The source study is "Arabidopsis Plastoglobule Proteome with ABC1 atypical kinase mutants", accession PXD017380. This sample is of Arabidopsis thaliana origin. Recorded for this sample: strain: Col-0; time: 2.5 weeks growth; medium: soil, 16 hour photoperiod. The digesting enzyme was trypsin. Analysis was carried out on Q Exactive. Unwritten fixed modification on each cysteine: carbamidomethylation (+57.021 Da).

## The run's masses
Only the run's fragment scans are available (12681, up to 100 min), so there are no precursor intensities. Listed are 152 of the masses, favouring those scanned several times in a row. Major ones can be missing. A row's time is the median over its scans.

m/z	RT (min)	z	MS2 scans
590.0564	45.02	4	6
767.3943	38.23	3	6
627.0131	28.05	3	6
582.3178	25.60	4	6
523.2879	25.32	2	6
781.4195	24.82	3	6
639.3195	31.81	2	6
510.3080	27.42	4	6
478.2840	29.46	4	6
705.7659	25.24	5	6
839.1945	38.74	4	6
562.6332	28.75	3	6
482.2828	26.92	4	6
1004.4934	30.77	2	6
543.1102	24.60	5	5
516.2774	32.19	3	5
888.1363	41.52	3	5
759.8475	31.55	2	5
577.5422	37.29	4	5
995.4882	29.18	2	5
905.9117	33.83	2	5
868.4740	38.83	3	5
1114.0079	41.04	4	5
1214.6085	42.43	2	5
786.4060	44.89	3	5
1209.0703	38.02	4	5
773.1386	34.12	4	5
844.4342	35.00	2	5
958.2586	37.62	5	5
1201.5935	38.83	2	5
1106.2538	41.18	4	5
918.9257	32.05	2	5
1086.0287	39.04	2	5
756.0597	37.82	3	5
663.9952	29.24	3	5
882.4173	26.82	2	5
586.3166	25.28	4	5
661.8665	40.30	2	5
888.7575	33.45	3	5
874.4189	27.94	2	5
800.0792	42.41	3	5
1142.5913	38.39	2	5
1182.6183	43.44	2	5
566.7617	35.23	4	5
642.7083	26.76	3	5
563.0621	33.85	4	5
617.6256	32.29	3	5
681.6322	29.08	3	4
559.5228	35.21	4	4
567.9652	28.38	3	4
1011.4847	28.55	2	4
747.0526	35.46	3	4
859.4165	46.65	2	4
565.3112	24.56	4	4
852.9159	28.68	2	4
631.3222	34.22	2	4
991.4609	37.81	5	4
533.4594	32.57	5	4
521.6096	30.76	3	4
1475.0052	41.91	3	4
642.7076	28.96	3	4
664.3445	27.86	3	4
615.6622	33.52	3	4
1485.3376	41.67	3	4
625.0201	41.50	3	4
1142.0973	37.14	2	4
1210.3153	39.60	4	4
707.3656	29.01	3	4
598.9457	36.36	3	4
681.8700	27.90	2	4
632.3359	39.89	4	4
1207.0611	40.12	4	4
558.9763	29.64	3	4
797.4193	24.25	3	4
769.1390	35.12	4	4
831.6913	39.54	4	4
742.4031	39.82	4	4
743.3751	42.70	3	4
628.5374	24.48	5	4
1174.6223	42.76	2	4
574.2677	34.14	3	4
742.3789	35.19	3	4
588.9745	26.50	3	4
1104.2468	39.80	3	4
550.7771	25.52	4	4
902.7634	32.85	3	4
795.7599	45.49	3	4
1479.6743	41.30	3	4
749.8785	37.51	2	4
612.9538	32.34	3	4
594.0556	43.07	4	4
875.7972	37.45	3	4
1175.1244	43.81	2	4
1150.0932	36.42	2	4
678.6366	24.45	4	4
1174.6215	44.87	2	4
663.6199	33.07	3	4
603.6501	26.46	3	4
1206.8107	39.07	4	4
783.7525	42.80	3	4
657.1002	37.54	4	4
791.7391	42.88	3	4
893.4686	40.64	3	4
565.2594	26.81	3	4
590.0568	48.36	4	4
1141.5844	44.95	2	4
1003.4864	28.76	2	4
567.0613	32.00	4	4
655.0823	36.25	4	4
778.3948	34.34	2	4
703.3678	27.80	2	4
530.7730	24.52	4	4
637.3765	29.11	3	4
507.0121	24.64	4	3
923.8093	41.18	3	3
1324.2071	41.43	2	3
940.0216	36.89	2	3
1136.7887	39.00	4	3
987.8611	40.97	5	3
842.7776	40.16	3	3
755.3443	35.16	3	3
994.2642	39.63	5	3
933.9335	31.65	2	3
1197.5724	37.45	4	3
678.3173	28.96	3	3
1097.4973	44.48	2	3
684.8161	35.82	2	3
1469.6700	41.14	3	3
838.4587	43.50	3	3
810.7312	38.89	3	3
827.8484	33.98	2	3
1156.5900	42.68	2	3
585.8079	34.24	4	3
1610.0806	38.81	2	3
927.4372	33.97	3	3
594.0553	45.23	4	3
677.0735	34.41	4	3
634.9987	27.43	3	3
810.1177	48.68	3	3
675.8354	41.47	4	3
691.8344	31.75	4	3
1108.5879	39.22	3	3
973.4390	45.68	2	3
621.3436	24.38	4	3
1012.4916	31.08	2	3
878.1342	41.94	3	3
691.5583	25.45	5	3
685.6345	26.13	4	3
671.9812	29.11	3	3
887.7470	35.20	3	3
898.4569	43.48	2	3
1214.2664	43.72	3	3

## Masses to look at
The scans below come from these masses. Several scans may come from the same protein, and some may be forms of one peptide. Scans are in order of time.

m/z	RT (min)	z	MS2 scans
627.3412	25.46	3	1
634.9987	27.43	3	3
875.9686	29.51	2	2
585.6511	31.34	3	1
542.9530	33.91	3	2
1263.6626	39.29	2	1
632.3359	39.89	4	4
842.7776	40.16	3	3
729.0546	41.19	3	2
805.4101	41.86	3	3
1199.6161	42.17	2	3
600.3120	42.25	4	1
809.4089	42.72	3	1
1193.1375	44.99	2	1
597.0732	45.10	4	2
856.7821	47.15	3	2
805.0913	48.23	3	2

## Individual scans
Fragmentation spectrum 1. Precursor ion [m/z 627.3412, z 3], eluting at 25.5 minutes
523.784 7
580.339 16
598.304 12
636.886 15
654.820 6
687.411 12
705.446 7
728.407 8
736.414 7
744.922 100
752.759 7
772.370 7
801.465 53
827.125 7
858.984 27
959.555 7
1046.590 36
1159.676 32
Labelled peaks: 959.555 [y8], 1046.590 [y9], 1159.676 [y10], 580.339 [y10 2+], 636.886 [y11 2+], 687.411 [y12 2+], 744.922 [y13 2+], 801.465 [y14 2+], 858.984 [y15 2+], 736.414 [y13-NH3 2+]
Candidate peptides: {"YDLN[+0.9840]TIISSKPKDEKK": "very strong"}
Protein: Oxygen-evolving enhancer protein 3-1, chloroplastic (PSBQ1, Q9XFT3)

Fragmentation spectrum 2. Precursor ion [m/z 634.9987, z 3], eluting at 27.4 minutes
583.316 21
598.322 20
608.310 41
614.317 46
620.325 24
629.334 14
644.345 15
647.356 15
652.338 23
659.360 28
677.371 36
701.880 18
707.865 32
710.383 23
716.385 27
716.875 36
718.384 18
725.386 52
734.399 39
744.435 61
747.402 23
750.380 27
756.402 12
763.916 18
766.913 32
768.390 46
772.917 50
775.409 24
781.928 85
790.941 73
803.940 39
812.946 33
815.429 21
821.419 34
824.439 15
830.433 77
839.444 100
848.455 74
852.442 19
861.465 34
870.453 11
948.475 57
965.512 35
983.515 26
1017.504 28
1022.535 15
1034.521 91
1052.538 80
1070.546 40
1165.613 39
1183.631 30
Against scan 1, this peptide measures about 22.97 Da heavier. Shifted by that mass, divided by the ion's charge: that scan's y13 2+ to 756.402, y14 2+ to 812.946, y15 2+ to 870.453.
Labelled peaks: 768.390 [y6], 983.515 [y8], 1070.546 [y9], 1183.631 [y10], 756.402 [y13 2+], 812.946 [y14 2+], 870.453 [y15 2+], 750.380 [b13 2+], 965.512 [y8-H2O], 1052.538 [y9-H2O], 1165.613 [y10-H2O], 583.316 [y10-H2O 2+], 747.402 [y13-H2O 2+], 803.940 [y14-H2O 2+], 861.465 [y15-H2O 2+], 815.429 [b7-H2O], 608.310 [b11-NH3 2+]
Candidate peptides: {"YDLNTIISSKPKDEKK plus an aluminium ion in place of three protons (+23.958 Da), site not determined": "strong"}
Protein: Oxygen-evolving enhancer protein 3-1, chloroplastic (PSBQ1, Q9XFT3)

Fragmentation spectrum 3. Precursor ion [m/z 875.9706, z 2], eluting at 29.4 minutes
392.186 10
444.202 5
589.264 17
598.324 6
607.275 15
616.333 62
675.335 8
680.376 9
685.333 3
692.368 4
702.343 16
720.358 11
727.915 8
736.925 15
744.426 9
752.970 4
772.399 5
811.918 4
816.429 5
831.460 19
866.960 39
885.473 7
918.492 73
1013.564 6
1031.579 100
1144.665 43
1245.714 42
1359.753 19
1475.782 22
Relative to scan 2, the neutral mass is about 152.05 Da lighter. Shifted by that mass, divided by the ion's charge: that scan's y6 to 616.333 (y5 here), y8 to 831.460 (y7 here), y9 to 918.492 (y8 here), y10 to 1031.579 (y9 here), y13 2+ to 680.376 (y12 2+ here).
Labelled peaks: 616.333 [y5], 744.426 [y6], 831.460 [y7], 918.492 [y8], 1031.579 [y9], 1144.665 [y10], 1245.714 [y11], 1359.753 [y12], 680.376 [y12 2+], 736.925 [y13 2+], 392.186 [b3], 607.275 [b5], 720.358 [b6], 1475.782 [b13], 598.324 [y5-H2O], 1013.564 [y9-H2O], 727.915 [y13-H2O 2+], 589.264 [b5-H2O], 702.343 [b6-H2O], 816.429 [b7-NH3], 692.368 [a6], 866.960 [p-H2O 2+]
Candidate peptides: {"YDLNTIISSKPKDEK": "very strong"}
Protein: Oxygen-evolving enhancer protein 3-1, chloroplastic (PSBQ1, Q9XFT3)

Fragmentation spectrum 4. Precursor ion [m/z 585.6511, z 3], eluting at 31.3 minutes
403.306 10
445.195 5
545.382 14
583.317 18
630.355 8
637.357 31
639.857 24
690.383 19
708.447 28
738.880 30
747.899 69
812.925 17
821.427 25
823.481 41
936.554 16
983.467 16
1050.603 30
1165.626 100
Labelled peaks: 403.306 [y3], 545.382 [y5], 708.447 [y6], 823.481 [y7], 936.554 [y8], 1050.603 [y9], 1165.626 [y10], 583.317 [y10 2+], 639.857 [y11 2+], 690.383 [y12 2+], 747.899 [y13 2+], 821.427 [y14 2+], 738.880 [y13-H2O 2+], 812.925 [y14-NH3 2+], 445.195 [int(DTID)]
Candidate peptides: {"LFDTIDNLDYAAKKK": "very strong"}
Protein: Oxygen-evolving enhancer protein 3-1, chloroplastic (PSBQ1, Q9XFT3)

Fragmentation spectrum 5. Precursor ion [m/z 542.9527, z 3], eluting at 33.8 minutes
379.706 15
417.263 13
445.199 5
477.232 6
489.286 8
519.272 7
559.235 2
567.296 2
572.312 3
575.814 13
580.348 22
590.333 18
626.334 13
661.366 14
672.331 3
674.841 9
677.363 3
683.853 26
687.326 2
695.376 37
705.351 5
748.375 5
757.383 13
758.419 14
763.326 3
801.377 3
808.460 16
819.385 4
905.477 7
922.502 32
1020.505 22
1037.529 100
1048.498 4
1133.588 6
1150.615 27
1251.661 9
Compared with scan 4, this peptide measures about 128.10 Da lighter. Shifted by that mass: scan 4's y6 to 580.348 (y5 here), y7 to 695.376 (y6 here), y8 to 808.460 (y7 here), y9 to 922.502 (y8 here), y10 to 1037.529 (y9 here).
Labelled peaks: 580.348 [y5], 695.376 [y6], 808.460 [y7], 922.502 [y8], 1037.529 [y9], 519.272 [y9 2+], 1150.615 [y10], 575.814 [y10 2+], 1251.661 [y11], 626.334 [y11 2+], 683.853 [y12 2+], 757.383 [y13 2+], 477.232 [b4], 705.351 [b6], 819.385 [b7], 677.363 [y6-H2O], 905.477 [y8-NH3], 1020.505 [y9-NH3], 1133.588 [y10-NH3], 567.296 [y10-NH3 2+], 674.841 [y12-H2O 2+], 748.375 [y13-H2O 2+], 572.312 [b5-H2O], 801.377 [b7-H2O], 445.199 [int(DTID)]
Candidate peptides: {"LFDTIDNLDYAAKK": "very strong"}
Protein: Oxygen-evolving enhancer protein 3-1, chloroplastic (PSBQ1, Q9XFT3)

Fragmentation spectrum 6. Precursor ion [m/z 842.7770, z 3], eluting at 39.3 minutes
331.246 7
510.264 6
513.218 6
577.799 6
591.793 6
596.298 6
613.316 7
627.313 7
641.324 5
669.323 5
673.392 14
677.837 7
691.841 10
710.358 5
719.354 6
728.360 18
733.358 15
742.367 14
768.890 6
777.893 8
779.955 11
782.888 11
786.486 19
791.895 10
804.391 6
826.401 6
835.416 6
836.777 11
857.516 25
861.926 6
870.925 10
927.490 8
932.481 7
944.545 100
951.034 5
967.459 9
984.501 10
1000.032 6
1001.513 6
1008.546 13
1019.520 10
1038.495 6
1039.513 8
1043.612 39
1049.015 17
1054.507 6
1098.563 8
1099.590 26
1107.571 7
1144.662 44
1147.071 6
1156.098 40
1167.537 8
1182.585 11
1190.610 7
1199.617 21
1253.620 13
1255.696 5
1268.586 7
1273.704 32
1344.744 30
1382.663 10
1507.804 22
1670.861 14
Labelled peaks: 673.392 [y6], 857.516 [y8], 944.545 [y9], 1043.612 [y10], 1144.662 [y11], 1273.704 [y12], 1344.744 [y13], 1507.804 [y14], 1670.861 [y15], 1000.032 [y18 2+], 1107.571 [y20 2+], 1156.098 [y21 2+], 1199.617 [y22 2+], 728.360 [b7], 1019.520 [b9], 510.264 [b9 2+], 1182.585 [b10], 591.793 [b10 2+], 1253.620 [b11], 627.313 [b11 2+], 1382.663 [b12], 691.841 [b12 2+], 742.367 [b13 2+], 791.895 [b14 2+], 835.416 [b15 2+], 870.925 [b16 2+], 984.501 [b18 2+], 1049.015 [b19 2+], 1098.563 [b20 2+], 1190.610 [b22 2+], 1255.696 [y12-H2O], 710.358 [b7-H2O], 1001.513 [b9-H2O], 733.358 [b13-H2O 2+], 782.888 [b14-H2O 2+], 826.401 [b15-H2O 2+], 861.926 [b16-H2O 2+], 836.777 [p-H2O 3+], 641.324 [int(PSQAEK)]
Candidate peptides: {"KSPSQAEKYYAETVSALNEVLAK": "very strong"}
Protein: Oxygen-evolving enhancer protein 3-1, chloroplastic (PSBQ1, Q9XFT3)

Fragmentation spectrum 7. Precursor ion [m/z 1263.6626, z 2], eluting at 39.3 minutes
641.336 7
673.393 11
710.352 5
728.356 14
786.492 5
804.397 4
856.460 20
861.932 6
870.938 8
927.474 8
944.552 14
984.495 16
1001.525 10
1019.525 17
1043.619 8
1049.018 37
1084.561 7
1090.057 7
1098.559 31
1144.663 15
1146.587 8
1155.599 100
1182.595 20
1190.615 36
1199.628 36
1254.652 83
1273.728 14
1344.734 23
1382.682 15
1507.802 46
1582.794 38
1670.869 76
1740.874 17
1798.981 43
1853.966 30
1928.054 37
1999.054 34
The same neutral mass as scan 6, in a different charge state and at about the same time. Shared peaks include scan 6's y9, y10, y11, y12, y13, y14, y15 and y22 2+.
Labelled peaks: 673.393 [y6], 786.492 [y7], 944.552 [y9], 1043.619 [y10], 1144.663 [y11], 1273.728 [y12], 1344.734 [y13], 1507.802 [y14], 1670.869 [y15], 1798.981 [y16], 1928.054 [y17], 1999.054 [y18], 1199.628 [y22 2+], 728.356 [b7], 856.460 [b8], 1019.525 [b9], 1182.595 [b10], 1382.682 [b12], 1582.794 [b14], 1740.874 [b16], 870.938 [b16 2+], 1853.966 [b17], 927.474 [b17 2+], 984.495 [b18 2+], 1049.018 [b19 2+], 1098.559 [b20 2+], 1190.615 [b22 2+], 710.352 [b7-H2O], 1001.525 [b9-H2O], 861.932 [b16-H2O 2+], 1090.057 [b20-NH3 2+], 1146.587 [b21-NH3 2+], 1254.652 [p-H2O 2+], 641.336 [int(PSQAEK)]
Candidate peptides: {"KSPSQAEKYYAETVSALNEVLAK": "very strong"}
Protein: Oxygen-evolving enhancer protein 3-1, chloroplastic (PSBQ1, Q9XFT3)

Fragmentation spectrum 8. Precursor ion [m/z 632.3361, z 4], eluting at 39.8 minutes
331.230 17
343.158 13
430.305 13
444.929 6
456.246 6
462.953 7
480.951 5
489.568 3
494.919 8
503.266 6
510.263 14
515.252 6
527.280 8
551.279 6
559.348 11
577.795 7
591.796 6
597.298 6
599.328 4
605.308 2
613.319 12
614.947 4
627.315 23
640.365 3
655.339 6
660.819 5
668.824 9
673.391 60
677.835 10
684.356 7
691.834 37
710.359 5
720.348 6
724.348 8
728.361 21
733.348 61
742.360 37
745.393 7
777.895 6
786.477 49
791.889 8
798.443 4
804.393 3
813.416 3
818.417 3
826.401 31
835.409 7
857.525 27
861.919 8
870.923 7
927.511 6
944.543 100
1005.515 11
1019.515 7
The same neutral mass as scan 7, at another charge and at about the same time. Shared peaks include that scan's b7, b9, b16 2+, y6, y7 and y9.
Labelled peaks: 430.305 [y4], 559.348 [y5], 673.391 [y6], 786.477 [y7], 944.543 [y9], 728.361 [b7], 1019.515 [b9], 510.263 [b9 2+], 591.796 [b10 2+], 627.315 [b11 2+], 691.834 [b12 2+], 742.360 [b13 2+], 791.889 [b14 2+], 835.409 [b15 2+], 870.923 [b16 2+], 927.511 [y9-NH3], 745.393 [y14-H2O 2+], 733.348 [b13-H2O 2+], 826.401 [b15-H2O 2+], 861.919 [b16-H2O 2+], 456.246 [int(LNEV)]
Candidate peptides: {"KSPSQAEKYYAETVSALNEVLAK": "very strong"}
Protein: Oxygen-evolving enhancer protein 3-1, chloroplastic (PSBQ1, Q9XFT3)

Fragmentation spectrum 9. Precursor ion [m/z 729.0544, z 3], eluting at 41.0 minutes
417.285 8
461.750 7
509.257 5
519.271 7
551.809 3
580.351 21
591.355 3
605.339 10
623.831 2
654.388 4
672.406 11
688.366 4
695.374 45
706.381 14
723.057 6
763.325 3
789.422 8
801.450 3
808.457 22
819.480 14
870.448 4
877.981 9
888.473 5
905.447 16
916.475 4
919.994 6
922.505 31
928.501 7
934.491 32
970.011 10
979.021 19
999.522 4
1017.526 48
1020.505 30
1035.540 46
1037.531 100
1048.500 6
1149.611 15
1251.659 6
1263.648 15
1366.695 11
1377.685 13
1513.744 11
Compared with scan 5, this peptide measures about 558.31 Da heavier. Shared peaks include that scan's y5, y6, y7, y8, y9, y9 2+ and y11. Moved by the same mass: that scan's b4 to 1035.540 (b9 here), b6 to 1263.648 (b11 here), b7 to 1377.685 (b12 here).
Labelled peaks: 417.285 [y4], 580.351 [y5], 695.374 [y6], 808.457 [y7], 922.505 [y8], 461.750 [y8 2+], 1037.531 [y9], 519.271 [y9 2+], 1251.659 [y11], 1366.695 [y12], 1513.744 [y13], 877.981 [y15 2+], 928.501 [y16 2+], 979.021 [y17 2+], 934.491 [b8], 1035.540 [b9], 1263.648 [b11], 1377.685 [b12], 1020.505 [y9-NH3], 919.994 [y16-NH3 2+], 970.011 [y17-H2O 2+], 654.388 [b6-H2O], 801.450 [b7-H2O], 916.475 [b8-H2O], 1017.526 [b9-H2O], 509.257 [b9-H2O 2+], 723.057 [p-H2O 3+]
Candidate peptides: {"DLTTKLFDTIDNLDYAAKK": "very strong"}
Protein: Oxygen-evolving enhancer protein 3-1, chloroplastic (PSBQ1, Q9XFT3)

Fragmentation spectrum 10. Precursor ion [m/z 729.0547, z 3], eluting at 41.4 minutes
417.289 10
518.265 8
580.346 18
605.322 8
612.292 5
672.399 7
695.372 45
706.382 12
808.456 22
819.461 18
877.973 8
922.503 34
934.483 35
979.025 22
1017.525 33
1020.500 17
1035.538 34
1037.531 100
The same precursor as scan 9 and at about the same time. Recurring here: scan 9's y4, y5, y6, y7, y8, y9, y15 2+ and y17 2+.
Labelled peaks: 417.289 [y4], 580.346 [y5], 695.372 [y6], 808.456 [y7], 922.503 [y8], 1037.531 [y9], 877.973 [y15 2+], 979.025 [y17 2+], 672.399 [b6], 819.461 [b7], 934.483 [b8], 1035.538 [b9], 518.265 [b9 2+], 1020.500 [y9-NH3], 1017.525 [b9-H2O]
Candidate peptides: {"DLTTKLFDTIDNLDYAAKK": "very strong"}
Protein: Oxygen-evolving enhancer protein 3-1, chloroplastic (PSBQ1, Q9XFT3)

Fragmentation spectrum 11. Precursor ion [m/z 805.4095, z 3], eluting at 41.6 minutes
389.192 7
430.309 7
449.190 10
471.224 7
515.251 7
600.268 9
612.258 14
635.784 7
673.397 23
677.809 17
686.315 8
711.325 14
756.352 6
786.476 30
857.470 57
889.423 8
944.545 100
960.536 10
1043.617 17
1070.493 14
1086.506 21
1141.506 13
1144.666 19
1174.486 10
Labelled peaks: -
Candidate peptides: unidentified

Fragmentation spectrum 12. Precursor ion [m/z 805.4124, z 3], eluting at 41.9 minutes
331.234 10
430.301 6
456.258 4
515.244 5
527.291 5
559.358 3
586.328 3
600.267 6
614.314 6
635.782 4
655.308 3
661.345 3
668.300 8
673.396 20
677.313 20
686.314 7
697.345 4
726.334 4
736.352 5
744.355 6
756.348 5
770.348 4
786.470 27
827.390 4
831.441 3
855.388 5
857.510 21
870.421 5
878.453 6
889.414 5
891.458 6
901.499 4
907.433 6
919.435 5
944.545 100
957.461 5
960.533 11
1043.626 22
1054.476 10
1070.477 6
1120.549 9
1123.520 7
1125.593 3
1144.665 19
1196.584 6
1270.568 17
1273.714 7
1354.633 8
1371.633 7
Labelled peaks: 331.234 [y3], 430.301 [y4], 559.358 [y5], 673.396 [y6], 786.470 [y7], 857.510 [y8], 944.545 [y9], 1043.626 [y10], 1144.665 [y11], 1273.714 [y12], 744.355 [b7], 907.433 [b8], 1070.477 [b9], 1270.568 [b11], 635.782 [b11 2+], 1371.633 [b12], 686.314 [b12 2+], 891.458 [y16-NH3 2+], 726.334 [b7-H2O], 889.414 [b8-H2O], 1123.520 [b10-H2O], 677.313 [b12-H2O 2+], 770.348 [b14-H2O 2+], 919.435 [b17-H2O 2+]
Candidate peptides: {"SP[+15.9949]SQAEKYYAETVSALNEVLAK": "weak"}
Protein: Oxygen-evolving enhancer protein 3-1, chloroplastic (PSBQ1, Q9XFT3), if the peptide is right

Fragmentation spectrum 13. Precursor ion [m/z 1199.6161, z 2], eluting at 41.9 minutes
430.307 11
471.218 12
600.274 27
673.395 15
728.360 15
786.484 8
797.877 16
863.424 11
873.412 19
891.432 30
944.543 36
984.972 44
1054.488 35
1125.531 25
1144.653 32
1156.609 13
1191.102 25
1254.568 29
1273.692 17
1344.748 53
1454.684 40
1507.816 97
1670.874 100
Against scan 6, the neutral mass is about 128.09 Da lighter. Shared peaks include that scan's y6, y9, y11, y12, y13, y14 and y15. Moved by the same mass: that scan's b7 to 600.274 (b6 here), b9 to 891.432 (b8 here), b10 to 1054.488 (b9 here), b11 to 1125.531 (b10 here), b12 to 1254.568 (b11 here).
Labelled peaks: 430.307 [y4], 673.395 [y6], 786.484 [y7], 944.543 [y9], 1144.653 [y11], 1273.692 [y12], 1344.748 [y13], 1507.816 [y14], 1670.874 [y15], 471.218 [b5], 600.274 [b6], 728.360 [b7], 891.432 [b8], 1054.488 [b9], 1125.531 [b10], 1254.568 [b11], 1454.684 [b13], 863.424 [b16 2+], 984.972 [b18 2+], 873.412 [b8-H2O], 797.877 [b15-H2O 2+], 1191.102 [p-NH3 2+]
Candidate peptides: {"SPSQAEKYYAETVSALNEVLAK": "very strong"}
Protein: Oxygen-evolving enhancer protein 3-1, chloroplastic (PSBQ1, Q9XFT3)

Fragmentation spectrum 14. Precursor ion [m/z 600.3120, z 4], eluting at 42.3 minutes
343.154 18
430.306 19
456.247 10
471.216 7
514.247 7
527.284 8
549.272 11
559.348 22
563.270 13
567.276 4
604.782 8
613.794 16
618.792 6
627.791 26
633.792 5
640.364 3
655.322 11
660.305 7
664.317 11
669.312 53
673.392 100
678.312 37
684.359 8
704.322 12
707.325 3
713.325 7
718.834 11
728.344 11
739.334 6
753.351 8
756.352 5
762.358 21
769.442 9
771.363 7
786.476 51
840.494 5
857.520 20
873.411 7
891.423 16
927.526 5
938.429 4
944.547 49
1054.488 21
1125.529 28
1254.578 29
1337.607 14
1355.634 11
Same neutral mass as scan 13, in a different charge state and at about the same time. The peaks in common include scan 13's b8, b9, b10, b11, y4, y6, y7 and y9.
Labelled peaks: 430.306 [y4], 559.348 [y5], 673.392 [y6], 786.476 [y7], 857.520 [y8], 944.547 [y9], 891.423 [b8], 1054.488 [b9], 1125.529 [b10], 563.270 [b10 2+], 1254.578 [b11], 627.791 [b11 2+], 1355.634 [b12], 678.312 [b12 2+], 771.363 [b14 2+], 769.442 [y7-NH3], 840.494 [y8-NH3], 927.526 [y9-NH3], 873.411 [b8-H2O], 1337.607 [b12-H2O], 669.312 [b12-H2O 2+], 718.834 [b13-H2O 2+], 762.358 [b14-H2O 2+], 456.247 [int(LNEV)]
Candidate peptides: {"SPSQAEKYYAETVSALNEVLAK": "very strong"}
Protein: Oxygen-evolving enhancer protein 3-1, chloroplastic (PSBQ1, Q9XFT3)

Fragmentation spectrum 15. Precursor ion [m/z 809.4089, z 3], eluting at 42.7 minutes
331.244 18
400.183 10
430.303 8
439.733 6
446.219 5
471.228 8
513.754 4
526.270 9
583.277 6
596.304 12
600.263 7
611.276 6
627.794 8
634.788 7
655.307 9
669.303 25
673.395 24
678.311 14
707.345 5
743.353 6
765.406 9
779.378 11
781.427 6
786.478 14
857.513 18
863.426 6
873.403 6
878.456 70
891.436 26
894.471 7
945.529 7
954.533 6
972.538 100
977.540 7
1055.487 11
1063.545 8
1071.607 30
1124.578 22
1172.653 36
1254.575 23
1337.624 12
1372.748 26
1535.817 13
Compared with scan 14, the neutral mass is about 27.99 Da heavier. Shared peaks include that scan's b8, b11, b11 2+, b12 2+, y4, y6, y7 and y8. Shifted by that mass: that scan's y9 to 972.538.
Labelled peaks: 430.303 [y4], 673.395 [y6], 786.478 [y7], 857.513 [y8], 972.538 [y9], 1071.607 [y10], 1172.653 [y11], 1372.748 [y13], 1535.817 [y14], 400.183 [b4], 471.228 [b5], 600.263 [b6], 891.436 [b8], 446.219 [b8 2+], 1254.575 [b11], 627.794 [b11 2+], 678.311 [b12 2+], 954.533 [y9-H2O], 873.403 [b8-H2O], 1337.624 [b12-H2O], 669.303 [b12-H2O 2+], 526.270 [int(KYYA)]
Candidate peptides: {"SPSQAEKYYAETVS[+27.9949]ALNEVLAK": "strong"}
Protein: Oxygen-evolving enhancer protein 3-1, chloroplastic (PSBQ1, Q9XFT3)

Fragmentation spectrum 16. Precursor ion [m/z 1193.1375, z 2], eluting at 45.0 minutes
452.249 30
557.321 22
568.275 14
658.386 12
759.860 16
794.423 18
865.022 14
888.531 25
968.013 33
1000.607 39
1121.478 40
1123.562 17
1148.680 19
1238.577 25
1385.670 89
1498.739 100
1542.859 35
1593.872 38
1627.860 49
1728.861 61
Labelled peaks: 452.249 [y4], 1123.562 [y10], 1238.577 [y11], 1385.670 [y12], 1498.739 [y13], 557.321 [b5], 658.386 [b6], 1000.607 [b9]
Candidate peptides: {"SLKDLTTKLFDTIDNLDYAAK": "strong"}
Protein: Oxygen-evolving enhancer protein 3-1, chloroplastic (PSBQ1, Q9XFT3)

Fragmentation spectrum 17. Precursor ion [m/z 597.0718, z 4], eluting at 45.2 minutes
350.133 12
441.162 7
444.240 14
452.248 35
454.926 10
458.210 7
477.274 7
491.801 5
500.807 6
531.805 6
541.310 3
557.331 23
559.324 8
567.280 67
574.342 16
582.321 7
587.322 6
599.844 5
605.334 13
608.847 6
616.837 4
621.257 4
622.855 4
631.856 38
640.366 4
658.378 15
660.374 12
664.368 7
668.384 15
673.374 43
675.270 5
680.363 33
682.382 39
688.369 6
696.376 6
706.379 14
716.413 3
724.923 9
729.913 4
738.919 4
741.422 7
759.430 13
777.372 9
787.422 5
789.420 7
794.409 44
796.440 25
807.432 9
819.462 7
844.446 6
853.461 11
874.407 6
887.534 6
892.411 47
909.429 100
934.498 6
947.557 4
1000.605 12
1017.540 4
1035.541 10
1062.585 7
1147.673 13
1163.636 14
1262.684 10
Same neutral mass as scan 16, in a different charge state and at about the same time. The peaks in common include that scan's b5, b6, b9 and y4.
Labelled peaks: 452.248 [y4], 567.280 [y5], 680.363 [y6], 794.409 [y7], 909.429 [y8], 444.240 [b4], 557.331 [b5], 658.378 [b6], 759.430 [b7], 887.534 [b8], 1000.605 [b9], 500.807 [b9 2+], 1147.673 [b10], 574.342 [b10 2+], 1262.684 [b11], 631.856 [b11 2+], 682.382 [b12 2+], 738.919 [b13 2+], 796.440 [b14 2+], 853.461 [b15 2+], 777.372 [y7-NH3], 892.411 [y8-NH3], 640.366 [b6-H2O], 741.422 [b7-H2O], 491.801 [b9-H2O 2+], 622.855 [b11-H2O 2+], 673.374 [b12-H2O 2+], 729.913 [b13-H2O 2+], 787.422 [b14-H2O 2+], 844.446 [b15-H2O 2+], 350.133 [int(DYA)]
Candidate peptides: {"SLKDLTTKLFDTIDNLDYAAK": "very strong"}
Protein: Oxygen-evolving enhancer protein 3-1, chloroplastic (PSBQ1, Q9XFT3)

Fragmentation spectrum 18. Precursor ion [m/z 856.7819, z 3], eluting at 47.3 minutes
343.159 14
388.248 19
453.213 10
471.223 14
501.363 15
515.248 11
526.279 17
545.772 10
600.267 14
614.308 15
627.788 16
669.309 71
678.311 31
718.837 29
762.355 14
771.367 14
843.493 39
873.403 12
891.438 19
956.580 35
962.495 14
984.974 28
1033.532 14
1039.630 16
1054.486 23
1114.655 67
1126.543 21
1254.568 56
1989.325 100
Compared with scan 14, the neutral mass is about 170.10 Da heavier. The peaks in common include scan 14's b8, b9, b11, b11 2+, b12 2+ and b14 2+. Shifted by that mass: scan 14's y6 to 843.493 (y8 here), y7 to 956.580 (y9 here), y9 to 1114.655 (y11 here).
Labelled peaks: 388.248 [y4], 843.493 [y8], 956.580 [y9], 1114.655 [y11], 471.223 [b5], 600.267 [b6], 891.438 [b8], 1054.486 [b9], 1254.568 [b11], 627.788 [b11 2+], 678.311 [b12 2+], 771.367 [b14 2+], 984.974 [b18 2+], 1126.543 [b21 2+], 453.213 [b5-H2O], 873.403 [b8-H2O], 669.309 [b12-H2O 2+], 718.837 [b13-H2O 2+], 762.355 [b14-H2O 2+]
Candidate peptides: {"SPSQAEKYYAETVSALNEVLAKLG": "very strong"}
Protein: Oxygen-evolving enhancer protein 3-1, chloroplastic (PSBQ1, Q9XFT3)

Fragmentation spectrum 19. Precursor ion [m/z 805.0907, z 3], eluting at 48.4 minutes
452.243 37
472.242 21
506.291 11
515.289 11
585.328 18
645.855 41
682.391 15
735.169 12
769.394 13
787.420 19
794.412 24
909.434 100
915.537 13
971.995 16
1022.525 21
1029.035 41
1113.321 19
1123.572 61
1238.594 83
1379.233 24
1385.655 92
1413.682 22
Against scan 16, this peptide measures about 27.99 Da heavier. Recurring here: that scan's y4, y10, y11 and y12.
Labelled peaks: 452.243 [y4], 794.412 [y7], 909.434 [y8], 1022.525 [y9], 1123.572 [y10], 1238.594 [y11], 1385.655 [y12], 1029.035 [y18 2+], 472.242 [b4], 585.328 [b5], 787.420 [b7], 915.537 [b8], 645.855 [b11 2+], 506.291 [b9-NH3 2+]
Candidate peptides: {"S[+27.9949]LKDLTTKLFDTIDNLDYAAK": "weak", "[+27.9949]-SLKDLTTKLFDTIDNLDYAAK": "very weak"}
Positional isomers that this scan does not fully resolve.
Protein: Oxygen-evolving enhancer protein 3-1, chloroplastic (PSBQ1, Q9XFT3)

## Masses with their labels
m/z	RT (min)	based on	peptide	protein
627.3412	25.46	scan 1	YDLN[+0.9840]TIISSKPKDEKK	PSBQ1
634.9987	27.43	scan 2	YDLNTIISSKPKDEKK and an aluminium ion in place of three protons (+23.958 Da), position not fixed by the fragments	PSBQ1
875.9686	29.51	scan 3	YDLNTIISSKPKDEK	PSBQ1
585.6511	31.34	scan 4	LFDTIDNLDYAAKKK	PSBQ1
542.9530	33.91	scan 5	LFDTIDNLDYAAKK	PSBQ1
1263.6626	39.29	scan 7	KSPSQAEKYYAETVSALNEVLAK	PSBQ1
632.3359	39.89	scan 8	KSPSQAEKYYAETVSALNEVLAK	PSBQ1
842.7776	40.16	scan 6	KSPSQAEKYYAETVSALNEVLAK	PSBQ1
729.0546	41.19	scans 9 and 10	DLTTKLFDTIDNLDYAAKK	PSBQ1
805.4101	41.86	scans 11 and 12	SP[+15.9949]SQAEKYYAETVSALNEVLAK (only a guess)	PSBQ1, if the peptide is right
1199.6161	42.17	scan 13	SPSQAEKYYAETVSALNEVLAK	PSBQ1
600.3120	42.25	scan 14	SPSQAEKYYAETVSALNEVLAK	PSBQ1
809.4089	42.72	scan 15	SPSQAEKYYAETVS[+27.9949]ALNEVLAK	PSBQ1
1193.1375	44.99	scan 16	SLKDLTTKLFDTIDNLDYAAK	PSBQ1
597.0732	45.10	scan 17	SLKDLTTKLFDTIDNLDYAAK	PSBQ1
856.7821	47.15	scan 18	SPSQAEKYYAETVSALNEVLAKLG	PSBQ1
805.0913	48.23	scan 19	S[+27.9949]LKDLTTKLFDTIDNLDYAAK (site uncertain)	PSBQ1

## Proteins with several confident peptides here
- Scans 1, 2, 3, 4, 5, 6, 7, 8, 9, 10, 13, 14, 15, 16, 17, 18 and 19: 9 peptides of Oxygen-evolving enhancer protein 3-1, chloroplastic (PSBQ1, Q9XFT3). These scans cover residues 162-224 of its 224 residues. Scan 12 may belong here too.